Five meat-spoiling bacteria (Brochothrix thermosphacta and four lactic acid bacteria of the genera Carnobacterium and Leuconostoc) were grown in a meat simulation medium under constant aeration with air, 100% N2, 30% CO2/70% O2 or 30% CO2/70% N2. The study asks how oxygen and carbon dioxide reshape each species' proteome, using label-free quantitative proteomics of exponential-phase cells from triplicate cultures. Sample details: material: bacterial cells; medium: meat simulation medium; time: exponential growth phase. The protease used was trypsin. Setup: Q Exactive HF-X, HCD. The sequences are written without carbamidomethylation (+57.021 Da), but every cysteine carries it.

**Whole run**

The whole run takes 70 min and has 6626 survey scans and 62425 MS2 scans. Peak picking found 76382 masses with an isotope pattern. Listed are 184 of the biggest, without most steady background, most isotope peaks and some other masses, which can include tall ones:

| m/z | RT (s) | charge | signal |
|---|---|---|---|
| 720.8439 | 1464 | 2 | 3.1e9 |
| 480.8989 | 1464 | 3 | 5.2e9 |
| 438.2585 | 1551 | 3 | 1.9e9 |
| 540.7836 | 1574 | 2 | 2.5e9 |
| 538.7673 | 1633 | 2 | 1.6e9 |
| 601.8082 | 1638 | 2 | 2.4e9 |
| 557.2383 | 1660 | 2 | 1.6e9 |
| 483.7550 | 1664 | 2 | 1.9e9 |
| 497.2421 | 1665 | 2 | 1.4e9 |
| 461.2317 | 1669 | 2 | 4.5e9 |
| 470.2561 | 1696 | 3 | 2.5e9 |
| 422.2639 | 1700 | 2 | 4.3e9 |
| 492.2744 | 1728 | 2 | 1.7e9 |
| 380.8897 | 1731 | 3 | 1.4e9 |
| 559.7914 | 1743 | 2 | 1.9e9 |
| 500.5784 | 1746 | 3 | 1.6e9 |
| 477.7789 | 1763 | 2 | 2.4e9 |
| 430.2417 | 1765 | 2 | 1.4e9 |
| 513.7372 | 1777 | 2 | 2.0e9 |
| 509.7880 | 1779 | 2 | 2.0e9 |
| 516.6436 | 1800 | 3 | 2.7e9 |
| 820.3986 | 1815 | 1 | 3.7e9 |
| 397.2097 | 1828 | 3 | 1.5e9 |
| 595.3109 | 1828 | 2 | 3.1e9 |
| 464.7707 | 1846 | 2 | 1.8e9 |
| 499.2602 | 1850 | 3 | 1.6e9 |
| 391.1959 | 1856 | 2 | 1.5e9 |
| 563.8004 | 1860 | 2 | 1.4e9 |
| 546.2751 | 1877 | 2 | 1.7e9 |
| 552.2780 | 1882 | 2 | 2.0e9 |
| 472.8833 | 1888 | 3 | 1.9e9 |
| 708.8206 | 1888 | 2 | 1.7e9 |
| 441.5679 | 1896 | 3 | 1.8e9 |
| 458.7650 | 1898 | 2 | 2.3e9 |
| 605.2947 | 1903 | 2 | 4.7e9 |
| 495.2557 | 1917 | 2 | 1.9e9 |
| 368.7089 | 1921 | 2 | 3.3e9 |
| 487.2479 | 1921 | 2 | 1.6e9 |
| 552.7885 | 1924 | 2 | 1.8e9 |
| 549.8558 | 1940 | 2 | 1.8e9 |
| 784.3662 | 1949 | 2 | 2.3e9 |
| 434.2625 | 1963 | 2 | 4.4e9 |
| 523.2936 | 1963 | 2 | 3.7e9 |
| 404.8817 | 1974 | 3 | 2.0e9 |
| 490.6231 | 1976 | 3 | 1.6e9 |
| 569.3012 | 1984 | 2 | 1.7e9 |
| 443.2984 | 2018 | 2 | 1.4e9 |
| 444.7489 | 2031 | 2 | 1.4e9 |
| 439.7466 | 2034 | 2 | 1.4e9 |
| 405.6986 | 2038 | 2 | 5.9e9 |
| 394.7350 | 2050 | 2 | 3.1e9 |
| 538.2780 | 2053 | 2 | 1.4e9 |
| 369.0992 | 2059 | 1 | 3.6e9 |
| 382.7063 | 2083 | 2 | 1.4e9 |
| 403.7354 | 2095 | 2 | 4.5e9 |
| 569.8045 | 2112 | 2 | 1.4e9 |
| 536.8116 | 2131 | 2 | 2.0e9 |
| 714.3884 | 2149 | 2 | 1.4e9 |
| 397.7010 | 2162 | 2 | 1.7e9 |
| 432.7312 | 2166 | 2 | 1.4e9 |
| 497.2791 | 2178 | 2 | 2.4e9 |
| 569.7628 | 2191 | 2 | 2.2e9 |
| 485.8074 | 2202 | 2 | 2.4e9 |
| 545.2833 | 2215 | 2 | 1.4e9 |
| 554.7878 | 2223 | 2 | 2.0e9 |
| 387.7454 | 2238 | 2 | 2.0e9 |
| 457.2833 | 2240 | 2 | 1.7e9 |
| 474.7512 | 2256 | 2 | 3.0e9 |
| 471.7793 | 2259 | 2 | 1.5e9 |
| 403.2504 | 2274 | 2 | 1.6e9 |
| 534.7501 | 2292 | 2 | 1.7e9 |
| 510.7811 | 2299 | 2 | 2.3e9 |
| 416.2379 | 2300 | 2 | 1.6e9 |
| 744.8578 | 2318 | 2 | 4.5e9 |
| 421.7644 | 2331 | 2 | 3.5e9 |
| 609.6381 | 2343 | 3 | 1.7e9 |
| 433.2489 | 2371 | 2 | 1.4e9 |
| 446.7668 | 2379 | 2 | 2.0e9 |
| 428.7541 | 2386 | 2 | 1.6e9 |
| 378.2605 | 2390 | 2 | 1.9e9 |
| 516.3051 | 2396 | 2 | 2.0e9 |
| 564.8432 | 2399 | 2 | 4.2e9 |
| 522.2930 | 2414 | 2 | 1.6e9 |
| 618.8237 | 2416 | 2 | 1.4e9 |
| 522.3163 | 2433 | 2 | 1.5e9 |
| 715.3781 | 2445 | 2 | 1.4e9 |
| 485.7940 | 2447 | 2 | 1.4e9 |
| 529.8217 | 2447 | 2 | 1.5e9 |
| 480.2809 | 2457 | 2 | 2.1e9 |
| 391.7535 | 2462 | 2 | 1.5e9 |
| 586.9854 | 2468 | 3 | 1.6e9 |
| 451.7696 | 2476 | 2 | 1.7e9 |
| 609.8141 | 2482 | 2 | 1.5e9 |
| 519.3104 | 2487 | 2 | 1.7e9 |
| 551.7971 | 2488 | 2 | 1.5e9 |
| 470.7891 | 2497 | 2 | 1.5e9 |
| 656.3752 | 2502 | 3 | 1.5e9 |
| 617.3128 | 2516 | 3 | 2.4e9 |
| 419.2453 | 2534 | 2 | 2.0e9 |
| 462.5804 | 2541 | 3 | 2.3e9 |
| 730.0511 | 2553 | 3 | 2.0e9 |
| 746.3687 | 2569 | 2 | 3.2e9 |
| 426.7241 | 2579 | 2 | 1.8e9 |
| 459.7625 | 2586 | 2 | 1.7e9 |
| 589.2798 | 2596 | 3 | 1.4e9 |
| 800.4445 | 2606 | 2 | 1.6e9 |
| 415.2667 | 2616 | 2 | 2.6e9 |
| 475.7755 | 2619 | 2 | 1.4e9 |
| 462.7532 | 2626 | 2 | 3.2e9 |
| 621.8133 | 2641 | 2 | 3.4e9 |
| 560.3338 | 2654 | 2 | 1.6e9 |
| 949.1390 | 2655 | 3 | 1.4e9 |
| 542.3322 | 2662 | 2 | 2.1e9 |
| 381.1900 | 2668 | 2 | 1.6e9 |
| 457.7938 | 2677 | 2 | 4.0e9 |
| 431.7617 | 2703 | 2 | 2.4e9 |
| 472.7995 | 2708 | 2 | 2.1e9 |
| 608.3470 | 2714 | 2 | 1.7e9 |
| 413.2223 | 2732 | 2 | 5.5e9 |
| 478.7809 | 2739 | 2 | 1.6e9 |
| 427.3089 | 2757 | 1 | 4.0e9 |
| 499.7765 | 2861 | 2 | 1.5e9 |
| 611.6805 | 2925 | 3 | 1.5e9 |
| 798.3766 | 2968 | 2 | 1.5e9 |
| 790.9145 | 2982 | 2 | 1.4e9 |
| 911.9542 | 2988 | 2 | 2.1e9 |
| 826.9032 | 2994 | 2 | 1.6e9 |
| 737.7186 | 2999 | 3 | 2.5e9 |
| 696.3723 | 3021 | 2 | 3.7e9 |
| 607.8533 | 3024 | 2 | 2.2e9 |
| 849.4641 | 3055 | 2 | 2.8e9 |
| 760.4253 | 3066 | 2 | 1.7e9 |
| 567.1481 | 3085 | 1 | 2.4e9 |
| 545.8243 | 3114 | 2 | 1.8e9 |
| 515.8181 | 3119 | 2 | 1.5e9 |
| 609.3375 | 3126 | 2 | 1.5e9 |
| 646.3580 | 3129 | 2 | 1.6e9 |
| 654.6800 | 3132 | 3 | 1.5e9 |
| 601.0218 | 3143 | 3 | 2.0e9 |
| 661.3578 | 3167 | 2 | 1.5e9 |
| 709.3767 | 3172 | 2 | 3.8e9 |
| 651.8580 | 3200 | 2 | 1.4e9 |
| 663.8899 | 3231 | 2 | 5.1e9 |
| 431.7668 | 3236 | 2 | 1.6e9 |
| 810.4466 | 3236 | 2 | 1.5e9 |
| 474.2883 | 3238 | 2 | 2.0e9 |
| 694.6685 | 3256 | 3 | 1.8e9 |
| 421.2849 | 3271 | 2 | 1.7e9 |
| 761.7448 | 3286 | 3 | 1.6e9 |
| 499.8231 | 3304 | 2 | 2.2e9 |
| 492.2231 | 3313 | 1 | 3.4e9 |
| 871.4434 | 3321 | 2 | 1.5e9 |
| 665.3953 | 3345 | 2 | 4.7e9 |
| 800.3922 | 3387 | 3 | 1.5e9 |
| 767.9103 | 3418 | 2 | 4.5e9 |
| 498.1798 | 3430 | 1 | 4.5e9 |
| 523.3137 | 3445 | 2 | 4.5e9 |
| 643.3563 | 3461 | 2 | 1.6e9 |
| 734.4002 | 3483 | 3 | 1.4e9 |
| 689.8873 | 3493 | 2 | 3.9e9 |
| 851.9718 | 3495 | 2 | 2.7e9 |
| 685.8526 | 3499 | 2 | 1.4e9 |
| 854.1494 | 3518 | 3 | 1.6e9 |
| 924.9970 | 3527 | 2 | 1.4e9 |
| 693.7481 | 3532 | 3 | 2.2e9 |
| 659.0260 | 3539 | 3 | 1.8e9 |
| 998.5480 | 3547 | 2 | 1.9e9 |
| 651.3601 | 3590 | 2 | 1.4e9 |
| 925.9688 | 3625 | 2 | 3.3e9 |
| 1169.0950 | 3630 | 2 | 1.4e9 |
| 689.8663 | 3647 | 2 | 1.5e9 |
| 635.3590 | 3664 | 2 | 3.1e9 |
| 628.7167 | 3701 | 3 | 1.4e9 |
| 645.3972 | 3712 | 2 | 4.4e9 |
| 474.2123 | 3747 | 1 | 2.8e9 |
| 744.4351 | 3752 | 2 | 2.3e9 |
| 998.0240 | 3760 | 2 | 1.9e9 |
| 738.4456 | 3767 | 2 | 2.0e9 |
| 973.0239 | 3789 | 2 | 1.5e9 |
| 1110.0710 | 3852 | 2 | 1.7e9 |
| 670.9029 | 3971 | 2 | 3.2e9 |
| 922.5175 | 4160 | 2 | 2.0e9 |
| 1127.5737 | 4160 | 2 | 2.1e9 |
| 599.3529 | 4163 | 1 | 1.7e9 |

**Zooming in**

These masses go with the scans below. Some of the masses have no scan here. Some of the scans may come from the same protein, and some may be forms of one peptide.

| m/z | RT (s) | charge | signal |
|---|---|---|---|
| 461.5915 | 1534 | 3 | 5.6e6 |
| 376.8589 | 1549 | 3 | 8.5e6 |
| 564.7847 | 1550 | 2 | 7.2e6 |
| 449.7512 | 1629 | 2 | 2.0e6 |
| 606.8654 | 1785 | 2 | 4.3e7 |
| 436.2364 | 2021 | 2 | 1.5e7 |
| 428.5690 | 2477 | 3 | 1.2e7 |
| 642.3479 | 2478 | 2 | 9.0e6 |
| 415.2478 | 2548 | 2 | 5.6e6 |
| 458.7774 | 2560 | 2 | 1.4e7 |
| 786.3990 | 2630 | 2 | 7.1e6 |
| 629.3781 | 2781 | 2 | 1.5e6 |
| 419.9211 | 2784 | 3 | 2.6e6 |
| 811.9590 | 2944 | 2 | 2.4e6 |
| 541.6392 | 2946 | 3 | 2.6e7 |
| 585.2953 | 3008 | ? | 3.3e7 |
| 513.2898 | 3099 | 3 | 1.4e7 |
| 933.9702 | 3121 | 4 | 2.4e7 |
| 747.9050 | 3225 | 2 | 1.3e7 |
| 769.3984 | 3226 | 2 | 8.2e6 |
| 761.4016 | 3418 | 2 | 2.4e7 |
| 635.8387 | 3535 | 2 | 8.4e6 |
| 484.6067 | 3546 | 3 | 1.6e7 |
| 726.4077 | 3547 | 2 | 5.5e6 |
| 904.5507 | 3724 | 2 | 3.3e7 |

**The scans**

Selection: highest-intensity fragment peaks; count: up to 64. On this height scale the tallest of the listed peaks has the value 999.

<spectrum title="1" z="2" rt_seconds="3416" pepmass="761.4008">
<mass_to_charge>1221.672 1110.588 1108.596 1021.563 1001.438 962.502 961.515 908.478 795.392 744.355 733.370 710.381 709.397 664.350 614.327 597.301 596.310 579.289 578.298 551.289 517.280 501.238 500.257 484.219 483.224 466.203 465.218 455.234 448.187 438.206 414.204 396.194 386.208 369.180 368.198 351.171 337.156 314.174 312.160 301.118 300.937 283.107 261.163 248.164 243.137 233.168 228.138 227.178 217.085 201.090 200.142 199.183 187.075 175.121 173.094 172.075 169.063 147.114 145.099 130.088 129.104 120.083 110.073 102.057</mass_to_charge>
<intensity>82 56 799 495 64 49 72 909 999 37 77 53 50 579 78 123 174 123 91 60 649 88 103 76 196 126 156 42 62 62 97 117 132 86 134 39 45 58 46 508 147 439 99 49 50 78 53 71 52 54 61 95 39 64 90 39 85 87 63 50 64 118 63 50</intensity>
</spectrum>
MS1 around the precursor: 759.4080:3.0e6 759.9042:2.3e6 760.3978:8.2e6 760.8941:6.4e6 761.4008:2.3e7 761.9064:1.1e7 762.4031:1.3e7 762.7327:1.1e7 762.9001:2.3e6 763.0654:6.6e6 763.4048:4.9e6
Ranking:
* EGNLSLIMFPSGTR	0.99
Source protein: 1-acyl-sn-glycerol-3-phosphate acyltransferase (RAK27_05735, A0AAW9JXD2)
Peaks accounted for:
795.392 y7
908.478 y8
1108.596 y10
517.280 y5
664.350 y6
301.118 b3
1021.563 y9
283.107 b3-H2O
483.224 b5-H2O
596.310 b6-H2O
386.208 a4
597.301 b6-NH3
120.083 immonium F
396.194 b4-H2O
500.257 y5-NH3
414.204 b4
199.183 internal LI-CO
501.238 b5
169.063 b2-H2O
1221.672 y11
614.327 b6
227.178 internal LI
175.121 y1
200.142 internal NL-CO
228.138 internal NL
710.381 b7-NH3
709.397 b7-H2O
102.057 a1
187.075 b2
172.075 internal GN

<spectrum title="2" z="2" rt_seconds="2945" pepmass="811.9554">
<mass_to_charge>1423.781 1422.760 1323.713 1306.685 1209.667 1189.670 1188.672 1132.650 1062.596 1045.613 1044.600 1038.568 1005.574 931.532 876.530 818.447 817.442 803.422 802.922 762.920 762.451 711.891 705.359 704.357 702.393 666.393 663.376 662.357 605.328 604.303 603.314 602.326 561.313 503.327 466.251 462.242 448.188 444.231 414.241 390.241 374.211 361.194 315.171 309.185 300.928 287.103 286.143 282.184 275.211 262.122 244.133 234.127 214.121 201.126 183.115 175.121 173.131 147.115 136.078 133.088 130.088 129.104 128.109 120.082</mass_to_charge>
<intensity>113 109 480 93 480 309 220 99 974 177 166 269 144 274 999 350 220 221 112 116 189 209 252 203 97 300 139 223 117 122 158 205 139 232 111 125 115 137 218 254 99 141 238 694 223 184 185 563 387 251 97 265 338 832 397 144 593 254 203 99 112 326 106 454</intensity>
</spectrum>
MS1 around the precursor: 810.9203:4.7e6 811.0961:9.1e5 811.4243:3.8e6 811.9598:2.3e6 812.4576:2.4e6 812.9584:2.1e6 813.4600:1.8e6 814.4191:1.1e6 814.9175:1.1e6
Ranking:
* VTVNFGEPIYLDKK	0.99
Source protein: 1-acyl-sn-glycerol-3-phosphate acyltransferase (RAK27_05735, A0AAW9JXD2)
Peaks accounted for:
876.530 y7
1062.596 y9
201.126 b2
173.131 a2
282.184 b3-H2O
1323.713 y11
1209.667 y10
120.082 immonium F
183.115 b2-H2O
275.211 y2
214.121 internal VN
129.104 y1-H2O
666.393 y5
234.127 internal NF-CO
147.115 y1
390.241 y3
262.122 internal NF
315.171 internal TVN
503.327 y4
662.357 y11++
414.241 b4
711.891 y12++
602.326 internal PIYLD
136.078 immonium Y
762.451 y6-NH3
1045.613 y9-H2O isotope
1044.600 y9-H2O
1005.574 y8
361.194 internal VNF
561.313 b5
462.242 internal TVNF
605.328 y10++
448.188 internal NFGE
130.088 y1-NH3
1422.760 y12
374.211 internal PIY
244.133 internal DK
1306.685 y11-NH3

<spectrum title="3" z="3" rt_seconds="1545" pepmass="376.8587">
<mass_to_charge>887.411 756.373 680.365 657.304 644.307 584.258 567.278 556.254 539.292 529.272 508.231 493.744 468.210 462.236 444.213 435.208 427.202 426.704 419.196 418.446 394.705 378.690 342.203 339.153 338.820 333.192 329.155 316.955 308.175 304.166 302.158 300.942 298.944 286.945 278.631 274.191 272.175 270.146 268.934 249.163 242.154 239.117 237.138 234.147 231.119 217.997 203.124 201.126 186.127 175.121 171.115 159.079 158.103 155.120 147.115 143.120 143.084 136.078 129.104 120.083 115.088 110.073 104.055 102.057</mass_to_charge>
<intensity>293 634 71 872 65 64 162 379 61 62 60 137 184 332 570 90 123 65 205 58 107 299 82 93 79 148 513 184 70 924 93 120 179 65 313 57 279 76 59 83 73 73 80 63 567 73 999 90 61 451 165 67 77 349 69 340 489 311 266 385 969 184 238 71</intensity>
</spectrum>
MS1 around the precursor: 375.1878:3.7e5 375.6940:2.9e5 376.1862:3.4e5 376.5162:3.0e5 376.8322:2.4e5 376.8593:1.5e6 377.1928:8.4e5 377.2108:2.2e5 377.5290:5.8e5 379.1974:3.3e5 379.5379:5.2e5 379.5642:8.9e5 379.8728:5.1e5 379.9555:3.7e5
Ranking:
* AAVMVTHDER	0.99
Source protein: ABC transporter ATP-binding protein (RAK27_06180, A0AAW9K146)
Peaks accounted for:
203.124 internal VM-CO
115.088 a2
304.166 y2
657.304 y5
756.373 y6
444.213 y7++
231.119 internal VM
329.155 y5++
143.084 b2
175.121 y1
556.254 y4
143.120 internal AV-CO
278.631 y4++
378.690 y6++
887.411 y7
104.055 immonium M
419.196 y3
110.073 immonium H
171.115 internal AV
493.744 y8++
302.158 internal AVM
201.126 internal VT
435.208 y7-H2O++
242.154 b3
239.117 internal TH
102.057 immonium E

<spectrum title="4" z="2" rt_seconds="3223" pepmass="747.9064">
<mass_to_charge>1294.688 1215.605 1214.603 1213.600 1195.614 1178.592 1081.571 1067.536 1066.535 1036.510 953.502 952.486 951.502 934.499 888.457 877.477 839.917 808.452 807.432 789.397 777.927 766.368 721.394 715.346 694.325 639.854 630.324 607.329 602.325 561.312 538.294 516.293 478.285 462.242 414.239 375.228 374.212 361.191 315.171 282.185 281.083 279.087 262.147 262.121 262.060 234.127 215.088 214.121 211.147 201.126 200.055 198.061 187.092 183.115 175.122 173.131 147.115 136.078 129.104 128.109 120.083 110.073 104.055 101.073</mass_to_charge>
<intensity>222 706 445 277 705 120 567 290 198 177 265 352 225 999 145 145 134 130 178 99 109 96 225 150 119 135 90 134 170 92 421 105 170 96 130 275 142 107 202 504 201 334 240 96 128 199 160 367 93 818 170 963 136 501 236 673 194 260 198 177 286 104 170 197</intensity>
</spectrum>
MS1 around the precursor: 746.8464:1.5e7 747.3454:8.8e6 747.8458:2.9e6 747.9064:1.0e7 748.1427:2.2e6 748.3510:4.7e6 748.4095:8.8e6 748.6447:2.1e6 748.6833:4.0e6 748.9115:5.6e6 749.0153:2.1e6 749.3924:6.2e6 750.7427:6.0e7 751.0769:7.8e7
Against scan 2, this peptide measures about 128.10 Da lighter. Shared peaks include scan 2's b2, b4, b5 and y1. Moved by the same mass: scan 2's y4 to 375.228 (y3 here), y5 to 538.294 (y4 here), y8 to 877.477 (y7 here), y9 to 934.499 (y8 here), y10 to 1081.571 (y9 here).
Ranking:
* VTVNFGEPIYLDK	0.99
Source protein: 1-acyl-sn-glycerol-3-phosphate acyltransferase (RAK27_05735, A0AAW9JXD2)
Peaks accounted for:
934.499 y8
201.126 b2
1195.614 y10
173.131 a2
1081.571 y9
282.185 b3-H2O
183.115 b2-H2O
538.294 y4
214.121 internal VN
120.083 immonium F
375.228 y3
136.078 immonium Y
1294.688 y11
315.171 internal TVN
234.127 internal NF-CO
129.104 y1-H2O
147.115 y1
602.325 internal PIYLD
877.477 y7
374.212 internal PIY
414.239 b4
1178.592 y10-NH3
361.191 internal VNF
462.242 internal TVNF
262.121 internal NF
211.147 internal PI
561.312 b5
Likely co-fragmented peptide: M[Oxidation]MFDGSSIEGFVR/2 at m/z 746.34, with y1 175.122, b2 279.087, y4 478.285, y5 607.329, y9 951.502, y10 1066.535, y11 1213.600

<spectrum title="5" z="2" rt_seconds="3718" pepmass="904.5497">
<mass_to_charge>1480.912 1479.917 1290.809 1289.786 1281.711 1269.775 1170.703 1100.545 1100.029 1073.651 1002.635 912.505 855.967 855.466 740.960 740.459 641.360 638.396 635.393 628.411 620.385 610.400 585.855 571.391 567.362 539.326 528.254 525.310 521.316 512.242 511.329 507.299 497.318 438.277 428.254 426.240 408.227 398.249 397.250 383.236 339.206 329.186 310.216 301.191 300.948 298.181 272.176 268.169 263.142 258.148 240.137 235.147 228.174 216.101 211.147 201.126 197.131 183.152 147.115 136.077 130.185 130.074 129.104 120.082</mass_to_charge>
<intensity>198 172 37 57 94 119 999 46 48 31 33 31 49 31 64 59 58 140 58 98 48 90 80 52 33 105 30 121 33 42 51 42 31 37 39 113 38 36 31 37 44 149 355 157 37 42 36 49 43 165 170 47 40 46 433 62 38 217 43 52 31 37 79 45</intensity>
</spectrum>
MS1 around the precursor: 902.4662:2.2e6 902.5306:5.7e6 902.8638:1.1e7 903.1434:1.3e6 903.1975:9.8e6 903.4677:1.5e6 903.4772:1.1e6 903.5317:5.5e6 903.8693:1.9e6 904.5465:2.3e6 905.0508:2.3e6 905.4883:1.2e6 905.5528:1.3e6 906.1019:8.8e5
Ranking:
* LSGAPIVPAVFQGPLTIK	0.99
Source protein: 1-acyl-sn-glycerol-3-phosphate acyltransferase (RAK27_05735, A0AAW9JXD2)
Peaks accounted for:
1170.703 y11
211.147 internal PI
310.216 internal PIV
183.152 internal PI-CO
1480.912 y14 isotope
1479.917 y14
240.137 b3-H2O
258.148 b3
301.191 a4
329.186 b4
638.396 b7
1269.775 y12
426.240 b5
539.326 b6
628.411 y6
610.400 y6-H2O
585.855 y11++
129.104 y1-H2O
740.960 y14++ isotope
201.126 b2
740.459 y14++
635.393 y12++
571.391 y5
511.329 a6
268.169 internal VPA
620.385 b7-H2O
216.101 internal SGA
120.082 immonium F
339.206 internal GAPI
147.115 y1
408.227 b5-H2O
197.131 internal VP
521.316 b6-H2O
1073.651 y10

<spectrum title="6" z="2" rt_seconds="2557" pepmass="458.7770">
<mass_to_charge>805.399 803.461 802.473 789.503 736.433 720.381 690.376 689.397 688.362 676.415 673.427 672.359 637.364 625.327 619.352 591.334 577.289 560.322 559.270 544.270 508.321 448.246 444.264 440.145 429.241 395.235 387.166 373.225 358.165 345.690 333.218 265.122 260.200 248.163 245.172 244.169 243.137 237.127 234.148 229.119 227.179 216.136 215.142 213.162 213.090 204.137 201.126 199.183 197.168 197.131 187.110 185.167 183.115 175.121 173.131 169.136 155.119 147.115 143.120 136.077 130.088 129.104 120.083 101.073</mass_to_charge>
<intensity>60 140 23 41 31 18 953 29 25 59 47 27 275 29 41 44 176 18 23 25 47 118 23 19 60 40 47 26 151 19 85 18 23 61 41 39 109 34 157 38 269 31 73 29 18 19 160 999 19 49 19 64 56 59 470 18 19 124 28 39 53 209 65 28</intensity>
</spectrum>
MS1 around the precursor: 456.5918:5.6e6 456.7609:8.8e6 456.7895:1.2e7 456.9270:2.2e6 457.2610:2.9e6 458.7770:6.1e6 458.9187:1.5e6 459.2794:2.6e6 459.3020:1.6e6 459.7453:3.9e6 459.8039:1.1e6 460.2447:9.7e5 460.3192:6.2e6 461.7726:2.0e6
Ranking:
* LILEDVSK	0.99
Source protein: ABC transporter ATP-binding protein (RAK27_06180, A0AAW9K146)
Peaks accounted for:
199.183 a2
690.376 y6
227.179 b2
129.104 y1-H2O
577.289 y5
234.148 y2
358.165 internal LED
803.461 y7
147.115 y1
448.246 y4
243.137 internal LE
333.218 y3
215.142 internal LE-CO
130.088 y1-NH3
216.136 y2-H2O
672.359 y6-H2O
345.690 y6++
187.110 internal VS

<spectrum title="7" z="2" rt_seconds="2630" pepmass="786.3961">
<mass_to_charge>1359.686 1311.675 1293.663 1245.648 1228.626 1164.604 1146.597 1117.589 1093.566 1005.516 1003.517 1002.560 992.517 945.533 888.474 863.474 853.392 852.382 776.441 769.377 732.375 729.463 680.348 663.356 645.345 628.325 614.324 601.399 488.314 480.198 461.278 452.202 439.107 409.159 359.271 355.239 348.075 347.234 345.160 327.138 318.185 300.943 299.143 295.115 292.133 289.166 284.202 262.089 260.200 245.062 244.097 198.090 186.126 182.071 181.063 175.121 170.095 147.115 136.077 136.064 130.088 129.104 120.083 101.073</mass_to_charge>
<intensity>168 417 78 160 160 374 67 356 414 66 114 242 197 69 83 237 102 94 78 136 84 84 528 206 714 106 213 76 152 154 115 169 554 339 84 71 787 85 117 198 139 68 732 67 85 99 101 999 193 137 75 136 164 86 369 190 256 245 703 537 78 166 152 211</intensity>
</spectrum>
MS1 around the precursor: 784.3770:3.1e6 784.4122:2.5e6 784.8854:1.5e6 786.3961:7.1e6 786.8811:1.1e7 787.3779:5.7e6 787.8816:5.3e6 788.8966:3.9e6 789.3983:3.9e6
Ranking:
* YYQDGSEQIEVLK	0.99
Source protein: ABC transporter ATP-binding protein (RAK27_06180, A0AAW9K146)
Peaks accounted for:
299.143 a2
136.077 immonium Y
1117.589 y10
147.115 y1
1002.560 y9
614.324 y11-H2O++
101.073 immonium Q
327.138 b2
260.200 y2
129.104 y1-H2O
1228.626 y11-NH3
1245.648 y11
488.314 y4
359.271 y3
729.463 y6
130.088 y1-NH3
601.399 y5
945.533 y8

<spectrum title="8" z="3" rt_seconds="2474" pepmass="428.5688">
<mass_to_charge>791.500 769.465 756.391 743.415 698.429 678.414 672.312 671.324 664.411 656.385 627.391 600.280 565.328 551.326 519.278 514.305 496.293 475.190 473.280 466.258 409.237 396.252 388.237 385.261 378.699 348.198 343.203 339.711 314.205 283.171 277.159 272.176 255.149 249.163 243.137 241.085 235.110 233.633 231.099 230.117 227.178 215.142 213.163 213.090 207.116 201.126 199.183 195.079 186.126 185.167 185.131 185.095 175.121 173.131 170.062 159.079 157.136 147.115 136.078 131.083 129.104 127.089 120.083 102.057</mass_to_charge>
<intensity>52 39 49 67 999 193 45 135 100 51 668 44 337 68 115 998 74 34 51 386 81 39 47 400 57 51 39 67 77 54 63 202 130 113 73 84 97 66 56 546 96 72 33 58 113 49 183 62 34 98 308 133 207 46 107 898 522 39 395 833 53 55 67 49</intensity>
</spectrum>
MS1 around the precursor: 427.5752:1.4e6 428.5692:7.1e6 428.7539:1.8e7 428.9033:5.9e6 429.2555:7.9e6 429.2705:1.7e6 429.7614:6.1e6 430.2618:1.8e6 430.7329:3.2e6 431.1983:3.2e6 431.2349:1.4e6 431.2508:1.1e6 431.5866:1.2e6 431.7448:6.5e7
Ranking:
* EEAYILVGPHR	0.90
* EEAYILVGHPR	0.10
Source protein: 1-acyl-sn-glycerol-3-phosphate acyltransferase (RAK27_05735, A0AAW9JXD2)
Peaks accounted for, assuming the first:
136.078 immonium Y
466.258 y4
565.328 y5
175.121 y1
678.414 y6
241.085 b2-H2O
409.237 y3
339.711 y6++
233.633 y4++
231.099 a2
283.171 y5++
791.500 y7
102.057 a1
396.252 y7++
475.190 b4-H2O
Likely co-fragmented peptide: SAALELPR/2 at m/z 428.75, with b2 159.079, b3 230.117, y2 272.176, b4 343.203, y3 385.261, y4 514.305, y5 627.391, y6 698.429, y7 769.465

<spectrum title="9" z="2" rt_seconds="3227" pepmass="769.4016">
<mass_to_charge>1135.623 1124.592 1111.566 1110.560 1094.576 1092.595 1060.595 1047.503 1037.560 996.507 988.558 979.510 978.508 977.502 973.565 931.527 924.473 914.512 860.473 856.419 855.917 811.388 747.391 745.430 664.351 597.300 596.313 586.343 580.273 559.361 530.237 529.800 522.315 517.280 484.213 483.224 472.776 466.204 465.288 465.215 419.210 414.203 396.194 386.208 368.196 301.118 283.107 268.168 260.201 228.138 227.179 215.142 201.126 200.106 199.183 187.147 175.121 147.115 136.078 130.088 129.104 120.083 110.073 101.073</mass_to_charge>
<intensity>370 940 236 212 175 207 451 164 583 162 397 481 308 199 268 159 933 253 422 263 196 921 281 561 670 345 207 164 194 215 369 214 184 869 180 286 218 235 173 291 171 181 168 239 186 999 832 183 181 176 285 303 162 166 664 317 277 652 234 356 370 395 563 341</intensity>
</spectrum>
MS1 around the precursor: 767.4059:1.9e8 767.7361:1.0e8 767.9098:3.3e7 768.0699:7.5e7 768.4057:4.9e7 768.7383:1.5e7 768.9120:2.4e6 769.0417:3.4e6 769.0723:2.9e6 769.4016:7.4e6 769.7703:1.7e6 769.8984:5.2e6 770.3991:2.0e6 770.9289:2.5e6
Relative to scan 1, this peptide measures about 16.00 Da heavier. Shared peaks include scan 1's b3, b4, y1, y5 and y6. Moved by the same mass: that scan's y7 to 811.388, y8 to 924.473, y9 to 1037.560, y10 to 1124.592.
Ranking:
* EGNLSLIM[Oxidation]FPSGTR	0.99
Source protein: 1-acyl-sn-glycerol-3-phosphate acyltransferase (RAK27_05735, A0AAW9JXD2)
Peaks accounted for:
301.118 b3
1124.592 y10
924.473 y8
811.388 y7
517.280 y5
283.107 b3-H2O
664.351 y6
1037.560 y9
1060.595 y10-CH4SO
860.473 y8-CH4SO
120.083 immonium F
597.300 b6-NH3
483.224 b5-H2O
747.391 y7-CH4SO
175.121 y1
973.565 y9-CH4SO
386.208 a4
596.313 b6-H2O
414.203 b4
484.213 b5-NH3
396.194 b4-H2O

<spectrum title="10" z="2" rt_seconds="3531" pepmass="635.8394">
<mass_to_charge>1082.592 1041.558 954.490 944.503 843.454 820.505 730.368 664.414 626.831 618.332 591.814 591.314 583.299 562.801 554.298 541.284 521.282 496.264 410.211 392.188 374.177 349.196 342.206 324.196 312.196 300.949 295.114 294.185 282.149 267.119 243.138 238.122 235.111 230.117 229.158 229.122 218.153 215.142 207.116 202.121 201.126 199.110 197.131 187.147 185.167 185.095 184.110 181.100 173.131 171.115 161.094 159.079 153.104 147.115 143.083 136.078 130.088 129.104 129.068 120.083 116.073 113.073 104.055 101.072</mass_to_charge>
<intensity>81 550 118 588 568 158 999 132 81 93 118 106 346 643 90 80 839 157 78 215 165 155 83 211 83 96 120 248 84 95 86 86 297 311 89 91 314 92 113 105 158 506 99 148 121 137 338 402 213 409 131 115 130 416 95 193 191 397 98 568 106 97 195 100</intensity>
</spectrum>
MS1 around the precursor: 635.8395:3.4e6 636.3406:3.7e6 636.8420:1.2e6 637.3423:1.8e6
Ranking:
* AGTPTIFSFMAK	0.99
Source protein: 1-acyl-sn-glycerol-3-phosphate acyltransferase (RAK27_05735, A0AAW9JXD2)
Peaks accounted for:
730.368 y6
521.282 y9++
562.801 y10-H2O++
944.503 y8
120.083 immonium F
843.454 y7
1041.558 y9
199.110 internal TP
147.115 y1
171.115 internal TP-CO
181.100 internal TP-H2O
129.104 y1-H2O
583.299 y5
218.153 y2
230.117 b3
235.111 internal FS
294.185 internal PTI-H2O
104.055 immonium M
130.088 y1-NH3
201.126 y2-NH3
496.264 y4
349.196 y3
187.147 internal TI-CO
591.814 y11-H2O++ isotope
159.079 internal GT
207.116 internal FS-CO
591.314 y11-H2O++
202.121 a3
101.072 a2
197.131 internal TI-H2O
129.068 b2
215.142 internal TI
312.196 internal PTI
626.831 precursor-H2O++
410.211 b5-H2O

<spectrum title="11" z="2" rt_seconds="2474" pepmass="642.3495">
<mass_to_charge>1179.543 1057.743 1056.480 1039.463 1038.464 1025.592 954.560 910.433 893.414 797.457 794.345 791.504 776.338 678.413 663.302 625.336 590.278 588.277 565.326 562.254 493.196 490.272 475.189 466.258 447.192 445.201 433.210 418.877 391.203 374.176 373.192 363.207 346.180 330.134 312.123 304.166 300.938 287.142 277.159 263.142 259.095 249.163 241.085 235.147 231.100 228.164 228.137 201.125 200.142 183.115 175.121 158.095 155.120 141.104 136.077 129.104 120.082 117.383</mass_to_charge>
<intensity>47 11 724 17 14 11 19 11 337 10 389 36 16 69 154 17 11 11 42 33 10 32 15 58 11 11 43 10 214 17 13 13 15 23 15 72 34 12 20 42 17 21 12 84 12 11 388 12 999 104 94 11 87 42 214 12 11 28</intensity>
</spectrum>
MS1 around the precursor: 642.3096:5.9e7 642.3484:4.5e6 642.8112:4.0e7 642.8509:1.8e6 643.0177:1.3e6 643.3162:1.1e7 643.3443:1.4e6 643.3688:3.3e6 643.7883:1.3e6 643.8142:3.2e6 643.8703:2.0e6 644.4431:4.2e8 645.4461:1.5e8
The same neutral mass as scan 8, at another charge and at about the same time. Recurring here: scan 8's y1, y4, y5, y6 and y7.
Ranking:
* EEAYILVGPHR	0.90
Source protein: 1-acyl-sn-glycerol-3-phosphate acyltransferase (RAK27_05735, A0AAW9JXD2)
Peaks accounted for:
136.077 immonium Y
175.121 y1
678.413 y6
466.258 y4
565.326 y5
791.504 y7
330.134 b3
954.560 y8
259.095 b2
475.189 b4-H2O
312.123 b3-H2O
231.100 a2
241.085 b2-H2O
1025.592 y9
588.277 b5-H2O
158.095 y1-NH3
493.196 b4
Likely co-fragmented peptide: NIYVMTEEER/2 at m/z 642.31, with b2 228.137, y2 304.166, b3 391.203, y3 433.210, b4 490.272, y4 562.254, y5 663.302, y6 794.345, y7 893.414, y8 1056.480

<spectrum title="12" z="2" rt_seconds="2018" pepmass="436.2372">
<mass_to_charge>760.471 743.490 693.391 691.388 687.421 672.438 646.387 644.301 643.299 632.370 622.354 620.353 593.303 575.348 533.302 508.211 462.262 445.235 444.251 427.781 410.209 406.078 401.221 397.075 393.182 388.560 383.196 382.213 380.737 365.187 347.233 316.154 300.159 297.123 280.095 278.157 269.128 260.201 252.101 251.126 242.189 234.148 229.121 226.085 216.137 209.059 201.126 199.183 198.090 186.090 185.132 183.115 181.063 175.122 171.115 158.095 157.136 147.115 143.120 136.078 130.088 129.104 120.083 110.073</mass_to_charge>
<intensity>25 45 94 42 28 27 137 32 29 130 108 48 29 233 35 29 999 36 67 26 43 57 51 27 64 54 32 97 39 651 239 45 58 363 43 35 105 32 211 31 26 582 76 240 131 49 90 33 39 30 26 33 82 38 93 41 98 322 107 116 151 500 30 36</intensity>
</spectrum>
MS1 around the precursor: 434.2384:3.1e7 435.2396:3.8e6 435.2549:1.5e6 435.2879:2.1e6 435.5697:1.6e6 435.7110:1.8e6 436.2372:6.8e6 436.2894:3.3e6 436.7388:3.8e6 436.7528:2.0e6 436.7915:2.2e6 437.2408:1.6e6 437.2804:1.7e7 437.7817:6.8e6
Ranking:
* [Gln->pyro-Glu]-QQGVELSK	0.99
Source protein: PTS glucitol/sorbitol transporter subunit IIC (RAK27_03690, A0AAW9K1Z8)
Peaks accounted for:
234.148 y2
129.104 y1-H2O
297.123 b3
147.115 y1
347.233 y3
575.348 y5
130.088 y1-NH3
216.137 y2-H2O
632.370 y6
269.128 a3
280.095 b3-NH3
508.211 b5-NH3

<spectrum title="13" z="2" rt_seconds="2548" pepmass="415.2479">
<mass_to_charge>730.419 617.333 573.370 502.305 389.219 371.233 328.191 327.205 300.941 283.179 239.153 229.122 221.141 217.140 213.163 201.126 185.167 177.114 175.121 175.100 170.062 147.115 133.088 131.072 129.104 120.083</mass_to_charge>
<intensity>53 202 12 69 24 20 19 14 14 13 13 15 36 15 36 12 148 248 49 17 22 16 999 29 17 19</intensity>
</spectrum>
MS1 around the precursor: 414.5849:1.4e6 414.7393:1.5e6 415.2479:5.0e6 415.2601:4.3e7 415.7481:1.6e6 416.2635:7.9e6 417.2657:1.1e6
Ranking:
* VLDLVDR	0.99
Source protein: ABC transporter ATP-binding protein (RAK27_06180, A0AAW9K146)
Peaks accounted for:
617.333 y5
185.167 a2
502.305 y4
730.419 y6
175.121 y1
213.163 b2
389.219 y3
328.191 b3

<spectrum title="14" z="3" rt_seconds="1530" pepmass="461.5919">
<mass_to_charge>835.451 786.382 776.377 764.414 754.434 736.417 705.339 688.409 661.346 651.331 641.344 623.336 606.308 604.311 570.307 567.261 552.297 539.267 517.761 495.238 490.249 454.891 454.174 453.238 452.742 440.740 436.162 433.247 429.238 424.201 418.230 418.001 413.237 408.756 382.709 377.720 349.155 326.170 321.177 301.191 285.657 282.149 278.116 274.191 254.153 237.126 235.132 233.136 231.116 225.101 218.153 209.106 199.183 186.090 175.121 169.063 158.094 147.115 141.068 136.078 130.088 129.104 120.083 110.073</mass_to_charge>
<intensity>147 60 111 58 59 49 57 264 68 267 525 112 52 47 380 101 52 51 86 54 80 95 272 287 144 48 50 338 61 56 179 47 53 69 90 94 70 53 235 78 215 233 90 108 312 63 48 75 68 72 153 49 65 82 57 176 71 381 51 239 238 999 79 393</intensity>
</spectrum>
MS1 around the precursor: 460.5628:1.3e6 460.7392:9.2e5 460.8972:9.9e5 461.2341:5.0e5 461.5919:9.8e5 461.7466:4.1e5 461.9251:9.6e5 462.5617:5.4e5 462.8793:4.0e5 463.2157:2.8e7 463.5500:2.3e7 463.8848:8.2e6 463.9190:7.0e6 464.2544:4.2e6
Ranking:
* HSNDLKGGAATIAK	0.99
Source protein: 1-acyl-sn-glycerol-3-phosphate acyltransferase (RAK27_05735, A0AAW9JXD2)
Peaks accounted for:
129.104 y1-H2O
110.073 immonium H
147.115 y1
454.174 b4
688.409 y8
130.088 y1-NH3
218.153 y2
567.261 b5
517.761 b11-H2O++
186.090 internal GGA
225.101 b2
408.756 y9++
539.267 a5
436.162 b4-H2O

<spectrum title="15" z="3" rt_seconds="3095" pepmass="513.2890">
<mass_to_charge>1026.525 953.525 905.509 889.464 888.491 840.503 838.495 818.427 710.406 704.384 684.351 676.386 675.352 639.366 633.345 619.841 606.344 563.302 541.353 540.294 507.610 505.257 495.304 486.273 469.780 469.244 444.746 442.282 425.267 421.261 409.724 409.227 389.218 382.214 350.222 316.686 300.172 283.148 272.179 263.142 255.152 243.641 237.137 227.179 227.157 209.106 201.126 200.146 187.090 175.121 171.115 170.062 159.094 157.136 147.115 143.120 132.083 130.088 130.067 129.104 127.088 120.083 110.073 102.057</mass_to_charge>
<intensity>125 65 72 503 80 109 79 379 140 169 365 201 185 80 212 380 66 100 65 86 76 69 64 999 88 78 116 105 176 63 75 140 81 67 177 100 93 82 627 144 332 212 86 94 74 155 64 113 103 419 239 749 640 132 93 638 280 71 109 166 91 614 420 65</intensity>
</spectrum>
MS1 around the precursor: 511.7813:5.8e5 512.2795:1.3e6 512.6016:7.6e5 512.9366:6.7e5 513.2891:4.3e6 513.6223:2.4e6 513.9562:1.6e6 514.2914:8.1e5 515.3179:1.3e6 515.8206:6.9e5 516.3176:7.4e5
Ranking:
* WILVHANAFPVDR	0.99
Source protein: 1-acyl-sn-glycerol-3-phosphate acyltransferase (RAK27_05735, A0AAW9JXD2)
Peaks accounted for:
486.273 y4
159.094 immonium W
272.179 a2
120.083 immonium F
889.464 y8
110.073 immonium H
175.121 y1
619.841 y11++
818.427 y7
243.641 y4++
633.345 y5
676.386 y12++
350.222 internal LVH
704.384 y6
209.106 internal HA
409.227 b7-NH3++
1026.525 y9
444.746 b8-NH3++
563.302 y10++
227.179 internal IL
300.172 b2
237.137 internal VH
389.218 y3
888.491 b8-NH3
469.244 y4-NH3
507.610 precursor-NH3+++
905.509 b8
505.257 y9-NH3++
421.261 internal LVHA

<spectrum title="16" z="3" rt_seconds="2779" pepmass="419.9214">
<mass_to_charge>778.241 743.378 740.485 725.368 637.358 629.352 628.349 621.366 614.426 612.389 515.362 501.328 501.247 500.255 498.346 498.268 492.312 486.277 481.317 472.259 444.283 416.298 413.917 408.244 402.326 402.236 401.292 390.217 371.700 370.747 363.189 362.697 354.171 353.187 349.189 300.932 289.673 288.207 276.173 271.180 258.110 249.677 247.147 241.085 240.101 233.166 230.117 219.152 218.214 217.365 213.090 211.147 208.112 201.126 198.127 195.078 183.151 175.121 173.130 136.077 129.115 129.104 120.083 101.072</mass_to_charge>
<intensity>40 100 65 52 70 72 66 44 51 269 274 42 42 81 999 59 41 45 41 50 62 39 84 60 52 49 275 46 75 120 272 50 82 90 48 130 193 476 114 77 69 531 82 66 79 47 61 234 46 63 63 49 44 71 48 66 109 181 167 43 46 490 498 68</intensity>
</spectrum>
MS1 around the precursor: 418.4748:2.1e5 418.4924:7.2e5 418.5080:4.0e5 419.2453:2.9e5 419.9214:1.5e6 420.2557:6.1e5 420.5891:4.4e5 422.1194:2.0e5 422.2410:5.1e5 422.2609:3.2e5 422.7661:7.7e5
Ranking:
* QELFKNPILR	0.99
Source protein: 1-acyl-sn-glycerol-3-phosphate acyltransferase (RAK27_05735, A0AAW9JXD2)
Peaks accounted for:
498.346 y4
249.677 y4++
120.083 immonium F
288.207 y2
401.292 y3
612.389 y5
175.121 y1
370.747 y6++
276.173 internal FK
183.151 internal PI-CO
743.378 b6-NH3
353.187 b3-H2O
413.917 precursor-H2O+++
354.171 b3-NH3
500.255 b4-H2O
240.101 b2-H2O
271.180 y2-NH3
371.700 b6-H2O++
258.110 b2
101.072 a1
241.085 b2-NH3
628.349 b5-H2O
740.485 y6
444.283 y7++
230.117 a2
211.147 internal PI
129.115 immonium R
390.217 internal FKN
481.317 y4-NH3
492.312 y8-NH3++

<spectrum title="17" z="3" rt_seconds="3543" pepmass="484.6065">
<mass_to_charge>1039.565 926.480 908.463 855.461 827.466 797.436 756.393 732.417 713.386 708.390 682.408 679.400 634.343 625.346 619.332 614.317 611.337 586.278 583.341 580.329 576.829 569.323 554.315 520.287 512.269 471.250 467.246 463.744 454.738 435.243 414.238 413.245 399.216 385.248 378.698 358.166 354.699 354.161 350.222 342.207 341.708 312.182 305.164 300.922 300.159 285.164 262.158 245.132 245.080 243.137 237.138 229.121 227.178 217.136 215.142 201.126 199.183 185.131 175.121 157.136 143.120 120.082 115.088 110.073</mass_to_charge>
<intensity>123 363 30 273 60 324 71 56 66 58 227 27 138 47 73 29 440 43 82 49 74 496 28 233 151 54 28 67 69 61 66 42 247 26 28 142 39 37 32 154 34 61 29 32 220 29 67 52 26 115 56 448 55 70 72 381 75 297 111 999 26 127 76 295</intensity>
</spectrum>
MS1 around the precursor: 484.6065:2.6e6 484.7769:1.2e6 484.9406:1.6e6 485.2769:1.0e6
Ranking:
* ALDLLEDLGLSHR	0.99
Source protein: ABC transporter ATP-binding protein (RAK27_06180, A0AAW9K146)
Peaks accounted for:
157.136 a2
569.323 y5
229.121 internal LD
201.126 internal LS
926.480 y8
797.436 y7
185.131 b2
110.073 immonium H
399.216 y3
520.287 y9++
682.408 y6
300.159 b3
342.207 internal LDL
358.166 internal LED
634.343 y11++
1039.565 y9
243.137 internal LE
175.121 y1
199.183 internal LL-CO
576.829 y10++
215.142 internal LE-CO
454.738 y8-H2O++
463.744 y8++
312.182 y2
227.178 internal LL
471.250 internal DLLE
413.245 b4
341.708 y6++
908.463 y8-H2O
285.164 y5++
245.080 internal ED
385.248 a4

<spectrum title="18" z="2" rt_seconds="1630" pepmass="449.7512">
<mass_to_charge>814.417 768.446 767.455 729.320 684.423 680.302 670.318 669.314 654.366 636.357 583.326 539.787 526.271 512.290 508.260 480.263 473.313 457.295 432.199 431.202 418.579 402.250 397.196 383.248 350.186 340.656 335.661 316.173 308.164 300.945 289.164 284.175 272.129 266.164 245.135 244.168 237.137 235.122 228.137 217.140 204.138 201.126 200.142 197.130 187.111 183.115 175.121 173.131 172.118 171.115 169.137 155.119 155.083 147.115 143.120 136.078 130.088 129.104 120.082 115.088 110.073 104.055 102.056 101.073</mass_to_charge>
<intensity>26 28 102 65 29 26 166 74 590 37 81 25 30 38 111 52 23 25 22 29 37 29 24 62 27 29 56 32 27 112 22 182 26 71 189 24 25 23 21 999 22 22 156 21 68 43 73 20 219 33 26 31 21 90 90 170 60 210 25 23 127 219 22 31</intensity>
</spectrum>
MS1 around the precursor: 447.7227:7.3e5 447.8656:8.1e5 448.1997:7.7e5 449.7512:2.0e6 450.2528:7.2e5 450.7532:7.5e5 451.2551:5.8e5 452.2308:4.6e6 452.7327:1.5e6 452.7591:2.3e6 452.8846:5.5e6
Ranking:
* MIAAEVHK	0.99
Source protein: ABC transporter ATP-binding protein (RAK27_06180, A0AAW9K146)
Peaks accounted for:
217.140 a2
654.366 y6
104.055 immonium M
129.104 y1-H2O
245.135 b2
284.175 y2
110.073 immonium H
767.455 y7
147.115 y1
583.326 y5
266.164 y2-H2O
383.248 y3
130.088 y1-NH3
512.290 y4
636.357 y6-H2O
316.173 b3
272.129 internal AAE
237.137 internal VH
102.056 immonium E

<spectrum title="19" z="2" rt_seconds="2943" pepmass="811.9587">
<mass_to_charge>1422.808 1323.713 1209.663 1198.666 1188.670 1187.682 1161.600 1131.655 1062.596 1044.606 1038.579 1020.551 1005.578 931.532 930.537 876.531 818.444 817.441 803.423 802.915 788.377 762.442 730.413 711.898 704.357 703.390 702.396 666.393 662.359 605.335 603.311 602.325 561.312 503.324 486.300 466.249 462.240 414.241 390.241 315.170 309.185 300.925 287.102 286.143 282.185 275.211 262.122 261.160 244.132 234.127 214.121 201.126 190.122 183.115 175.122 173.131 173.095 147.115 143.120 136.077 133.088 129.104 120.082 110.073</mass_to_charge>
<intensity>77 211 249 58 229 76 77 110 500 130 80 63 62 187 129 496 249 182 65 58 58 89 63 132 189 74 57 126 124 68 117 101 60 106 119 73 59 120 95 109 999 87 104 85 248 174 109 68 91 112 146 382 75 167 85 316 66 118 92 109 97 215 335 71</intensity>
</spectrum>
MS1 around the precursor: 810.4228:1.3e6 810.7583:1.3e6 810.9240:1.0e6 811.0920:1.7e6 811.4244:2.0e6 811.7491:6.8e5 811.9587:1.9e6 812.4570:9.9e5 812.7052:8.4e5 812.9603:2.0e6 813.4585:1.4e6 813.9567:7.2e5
The same precursor as scan 2 and at about the same time. Recurring here: scan 2's y7, y8, y9, y10, y10++, y11, y11++ and y12++.
Ranking:
* VTVNFGEPIYLDKK	0.90
Source protein: 1-acyl-sn-glycerol-3-phosphate acyltransferase (RAK27_05735, A0AAW9JXD2)
Peaks accounted for:
1062.596 y9
876.531 y7
201.126 b2
120.082 immonium F
173.131 a2
1209.663 y10
282.185 b3-H2O
129.104 y1-H2O
1323.713 y11
275.211 y2
183.115 b2-H2O
214.121 internal VN
711.898 y12++
666.393 y5
662.359 y11++
414.241 b4
486.300 y4-NH3
147.115 y1
234.127 internal NF-CO
315.170 internal TVN
136.077 immonium Y
262.122 internal NF
503.324 y4
602.325 internal PIYLD
390.241 y3
244.132 internal DK
762.442 y6-NH3
703.390 y12-NH3++
605.335 y10++
1005.578 y8
561.312 b5
462.240 internal TVNF

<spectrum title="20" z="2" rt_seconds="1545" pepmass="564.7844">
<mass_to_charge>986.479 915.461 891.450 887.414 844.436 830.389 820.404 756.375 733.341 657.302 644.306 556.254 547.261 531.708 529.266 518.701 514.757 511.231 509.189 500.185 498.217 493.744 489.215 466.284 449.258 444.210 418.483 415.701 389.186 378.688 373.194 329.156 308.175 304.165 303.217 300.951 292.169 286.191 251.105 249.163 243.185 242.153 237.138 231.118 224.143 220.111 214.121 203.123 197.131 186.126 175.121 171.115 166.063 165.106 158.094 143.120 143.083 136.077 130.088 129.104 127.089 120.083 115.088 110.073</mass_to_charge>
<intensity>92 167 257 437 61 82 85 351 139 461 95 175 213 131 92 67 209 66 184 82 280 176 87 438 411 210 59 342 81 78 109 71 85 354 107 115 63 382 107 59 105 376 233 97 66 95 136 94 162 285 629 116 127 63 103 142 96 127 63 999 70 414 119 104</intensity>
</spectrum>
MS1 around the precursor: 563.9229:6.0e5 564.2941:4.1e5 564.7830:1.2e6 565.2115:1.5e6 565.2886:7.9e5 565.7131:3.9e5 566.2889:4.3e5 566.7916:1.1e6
Same neutral mass as scan 3, at another charge and at about the same time. Recurring here: scan 3's y4, y5, y5++, y6, y6++, y7, y7++ and y8++.
Ranking:
* AAVMVTHDER	0.99
Source protein: ABC transporter ATP-binding protein (RAK27_06180, A0AAW9K146)
Peaks accounted for:
175.121 y1
657.302 y5
887.414 y7
242.153 b3
304.165 y2
756.375 y6
444.210 y7++
493.744 y8++
556.254 y4
115.088 a2
373.194 b4
110.073 immonium H
158.094 y1-NH3
143.083 b2
986.479 y8
529.266 y9++
378.688 y6++
329.156 y5++
224.143 b3-H2O

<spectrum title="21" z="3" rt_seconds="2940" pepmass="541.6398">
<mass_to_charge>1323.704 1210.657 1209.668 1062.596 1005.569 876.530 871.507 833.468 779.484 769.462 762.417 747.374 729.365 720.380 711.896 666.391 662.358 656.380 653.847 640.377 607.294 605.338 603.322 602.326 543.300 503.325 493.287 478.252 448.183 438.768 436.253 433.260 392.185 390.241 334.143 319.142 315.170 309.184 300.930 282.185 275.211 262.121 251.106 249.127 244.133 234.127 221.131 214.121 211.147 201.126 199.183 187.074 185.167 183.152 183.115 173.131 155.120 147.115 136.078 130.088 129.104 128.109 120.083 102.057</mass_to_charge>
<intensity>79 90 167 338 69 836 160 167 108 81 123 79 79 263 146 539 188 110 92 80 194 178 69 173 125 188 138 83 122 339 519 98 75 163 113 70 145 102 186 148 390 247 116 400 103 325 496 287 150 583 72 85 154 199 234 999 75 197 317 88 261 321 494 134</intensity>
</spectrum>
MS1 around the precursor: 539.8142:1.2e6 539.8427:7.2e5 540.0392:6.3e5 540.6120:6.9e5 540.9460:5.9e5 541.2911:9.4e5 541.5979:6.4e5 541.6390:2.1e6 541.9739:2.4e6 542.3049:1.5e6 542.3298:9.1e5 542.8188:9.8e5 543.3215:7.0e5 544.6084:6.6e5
The same neutral mass as scan 2, at another charge and at about the same time. Shared peaks include scan 2's y7, y8, y9, y10, y10++, y11, y11++ and y12++.
Ranking:
* VTVNFGEPIYLDKK	0.99
Source protein: 1-acyl-sn-glycerol-3-phosphate acyltransferase (RAK27_05735, A0AAW9JXD2)
Peaks accounted for:
173.131 a2
876.530 y7
201.126 b2
666.391 y5
120.083 immonium F
275.211 y2
438.768 y7++
1062.596 y9
234.127 internal NF-CO
136.078 immonium Y
214.121 internal VN
129.104 y1-H2O
262.121 internal NF
183.115 b2-H2O
183.152 internal PI-CO
147.115 y1
503.325 y4
662.358 y11++
605.338 y10++
602.326 internal PIYLD
1209.668 y10
390.241 y3
211.147 internal PI
282.185 b3-H2O
711.896 y12++
315.170 internal TVN
102.057 immonium E
543.300 b5-H2O
762.417 y13++
334.143 internal FGE
244.133 internal DK
653.847 y11-NH3++
130.088 y1-NH3
187.074 internal GE
729.365 b7-H2O
1323.704 y11
747.374 b7
392.185 internal YLD
319.142 internal NFG
1005.569 y8

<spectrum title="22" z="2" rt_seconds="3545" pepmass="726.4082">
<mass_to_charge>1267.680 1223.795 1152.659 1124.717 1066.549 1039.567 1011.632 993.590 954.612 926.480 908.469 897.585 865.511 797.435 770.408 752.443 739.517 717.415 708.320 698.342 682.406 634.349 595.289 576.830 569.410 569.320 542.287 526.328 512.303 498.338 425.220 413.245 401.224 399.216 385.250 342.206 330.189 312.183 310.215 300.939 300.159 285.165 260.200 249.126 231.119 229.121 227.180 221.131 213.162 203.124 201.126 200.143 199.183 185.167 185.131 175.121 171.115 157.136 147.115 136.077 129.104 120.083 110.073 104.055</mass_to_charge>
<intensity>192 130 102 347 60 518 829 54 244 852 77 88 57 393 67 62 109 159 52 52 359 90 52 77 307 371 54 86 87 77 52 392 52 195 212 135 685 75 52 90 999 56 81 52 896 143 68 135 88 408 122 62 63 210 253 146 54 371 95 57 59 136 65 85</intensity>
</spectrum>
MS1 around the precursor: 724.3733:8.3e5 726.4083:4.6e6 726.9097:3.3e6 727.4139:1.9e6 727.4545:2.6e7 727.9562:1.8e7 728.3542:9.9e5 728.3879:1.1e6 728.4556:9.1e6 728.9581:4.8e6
Same neutral mass as scan 17, at another charge and at about the same time. Shared peaks include scan 17's y3, y5, y6, y7, y8, y9, y10++ and y11++.
Ranking:
* ALDLLEDLGLSHR	0.99
Source protein: ABC transporter ATP-binding protein (RAK27_06180, A0AAW9K146)
Peaks accounted for:
300.159 b3
926.480 y8
1039.567 y9
797.435 y7
413.245 b4
157.136 a2
569.320 y5
682.406 y6
185.131 b2
385.250 a4
399.216 y3
1267.680 y11
175.121 y1
229.121 internal LD
342.206 internal LDL
201.126 internal LS
1152.659 y10
634.349 y11++
512.303 y4
526.328 b5
576.830 y10++
908.469 y8-H2O
498.338 a5
312.183 y2
227.180 internal LL
770.408 b7
110.073 immonium H
199.183 internal LL-CO
171.115 internal LG

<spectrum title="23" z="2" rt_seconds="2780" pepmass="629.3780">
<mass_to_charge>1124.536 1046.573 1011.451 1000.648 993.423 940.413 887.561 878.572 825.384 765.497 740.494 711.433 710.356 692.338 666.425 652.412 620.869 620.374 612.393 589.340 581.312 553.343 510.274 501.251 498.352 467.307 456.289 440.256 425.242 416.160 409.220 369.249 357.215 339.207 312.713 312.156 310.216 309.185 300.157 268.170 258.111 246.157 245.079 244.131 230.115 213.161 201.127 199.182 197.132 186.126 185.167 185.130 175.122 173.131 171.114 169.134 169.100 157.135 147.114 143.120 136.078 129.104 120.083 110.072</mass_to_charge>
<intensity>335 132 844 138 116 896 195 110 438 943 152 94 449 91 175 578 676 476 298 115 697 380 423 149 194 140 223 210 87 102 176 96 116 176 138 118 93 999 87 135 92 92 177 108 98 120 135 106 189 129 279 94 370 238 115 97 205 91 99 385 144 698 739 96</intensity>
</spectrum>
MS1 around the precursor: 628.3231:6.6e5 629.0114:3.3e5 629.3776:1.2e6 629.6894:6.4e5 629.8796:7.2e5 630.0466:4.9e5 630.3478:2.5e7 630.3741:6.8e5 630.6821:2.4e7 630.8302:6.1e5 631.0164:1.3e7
Same neutral mass as scan 16, in a different charge state and at about the same time. Shared peaks include that scan's b2, y1, y4, y5 and y6.
Ranking:
* QELFKNPILR	0.90
Source protein: 1-acyl-sn-glycerol-3-phosphate acyltransferase (RAK27_05735, A0AAW9JXD2)
Peaks accounted for:
120.083 immonium F
620.869 precursor-NH3++
620.374 precursor-H2O++
175.122 y1
612.393 y5
887.561 y7
498.352 y4
740.494 y6
1000.648 y8
230.115 a2
258.111 b2
Likely co-fragmented peptide: VIKDPVILADDEATYAR/3 at m/z 630.35, with b4 456.289, y4 510.274, b5 553.343, y5 581.312, b6 652.412, y6 710.356, b7 765.497, y7 825.384, y8 940.413, y9 1011.451, y10 1124.536

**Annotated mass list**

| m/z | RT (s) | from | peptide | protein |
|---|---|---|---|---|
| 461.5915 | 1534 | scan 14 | HSNDLKGGAATIAK | 1-acyl-sn-glycerol-3-phosphate acyltransferase (A0AAW9JXD2) |
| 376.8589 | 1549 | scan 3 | AAVMVTHDER | ABC transporter ATP-binding protein (A0AAW9K146) |
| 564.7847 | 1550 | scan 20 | AAVMVTHDER | ABC transporter ATP-binding protein (A0AAW9K146) |
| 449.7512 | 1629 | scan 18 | MIAAEVHK | ABC transporter ATP-binding protein (A0AAW9K146) |
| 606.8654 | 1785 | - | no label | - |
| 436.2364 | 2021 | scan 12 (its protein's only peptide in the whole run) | [Gln->pyro-Glu]-QQGVELSK | PTS glucitol/sorbitol transporter subunit IIC (A0AAW9K1Z8) (rests on one peptide) |
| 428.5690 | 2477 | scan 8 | EEAYILVGPHR | 1-acyl-sn-glycerol-3-phosphate acyltransferase (A0AAW9JXD2) |
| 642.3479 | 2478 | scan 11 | EEAYILVGPHR | 1-acyl-sn-glycerol-3-phosphate acyltransferase (A0AAW9JXD2) |
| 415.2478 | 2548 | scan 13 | VLDLVDR | ABC transporter ATP-binding protein (A0AAW9K146) |
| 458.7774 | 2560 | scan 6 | LILEDVSK | ABC transporter ATP-binding protein (A0AAW9K146) |
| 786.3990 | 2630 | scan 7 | YYQDGSEQIEVLK | ABC transporter ATP-binding protein (A0AAW9K146) |
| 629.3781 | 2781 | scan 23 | QELFKNPILR | 1-acyl-sn-glycerol-3-phosphate acyltransferase (A0AAW9JXD2) |
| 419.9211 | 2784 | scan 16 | QELFKNPILR | 1-acyl-sn-glycerol-3-phosphate acyltransferase (A0AAW9JXD2) |
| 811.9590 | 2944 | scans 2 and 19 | VTVNFGEPIYLDKK | 1-acyl-sn-glycerol-3-phosphate acyltransferase (A0AAW9JXD2) |
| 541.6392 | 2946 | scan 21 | VTVNFGEPIYLDKK | 1-acyl-sn-glycerol-3-phosphate acyltransferase (A0AAW9JXD2) |
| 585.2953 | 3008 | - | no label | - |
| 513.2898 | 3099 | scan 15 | WILVHANAFPVDR | 1-acyl-sn-glycerol-3-phosphate acyltransferase (A0AAW9JXD2) |
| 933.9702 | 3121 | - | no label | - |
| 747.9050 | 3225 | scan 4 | VTVNFGEPIYLDK | 1-acyl-sn-glycerol-3-phosphate acyltransferase (A0AAW9JXD2) |
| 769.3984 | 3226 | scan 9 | EGNLSLIM[Oxidation]FPSGTR | 1-acyl-sn-glycerol-3-phosphate acyltransferase (A0AAW9JXD2) |
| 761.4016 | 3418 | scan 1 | EGNLSLIMFPSGTR | 1-acyl-sn-glycerol-3-phosphate acyltransferase (A0AAW9JXD2) |
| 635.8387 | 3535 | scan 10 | AGTPTIFSFMAK | 1-acyl-sn-glycerol-3-phosphate acyltransferase (A0AAW9JXD2) |
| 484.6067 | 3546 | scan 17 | ALDLLEDLGLSHR | ABC transporter ATP-binding protein (A0AAW9K146) |
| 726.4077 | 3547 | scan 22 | ALDLLEDLGLSHR | ABC transporter ATP-binding protein (A0AAW9K146) |
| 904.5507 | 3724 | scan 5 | LSGAPIVPAVFQGPLTIK | 1-acyl-sn-glycerol-3-phosphate acyltransferase (A0AAW9JXD2) |

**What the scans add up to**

- Scans 1, 2, 4, 5, 8, 9, 10, 11, 14, 15, 16, 19, 21 and 23: 9 peptides of 1-acyl-sn-glycerol-3-phosphate acyltransferase (RAK27_05735, A0AAW9JXD2). These scans cover residues 32-42, 53-87, 104-149 and 157-170 of its 205 residues.
- Scans 3, 6, 7, 13, 17, 18, 20 and 22: 6 peptides of ABC transporter ATP-binding protein (RAK27_06180, A0AAW9K146). These scans cover residues 5-25, 124-136, 185-192 and 196-212 of its 224 residues.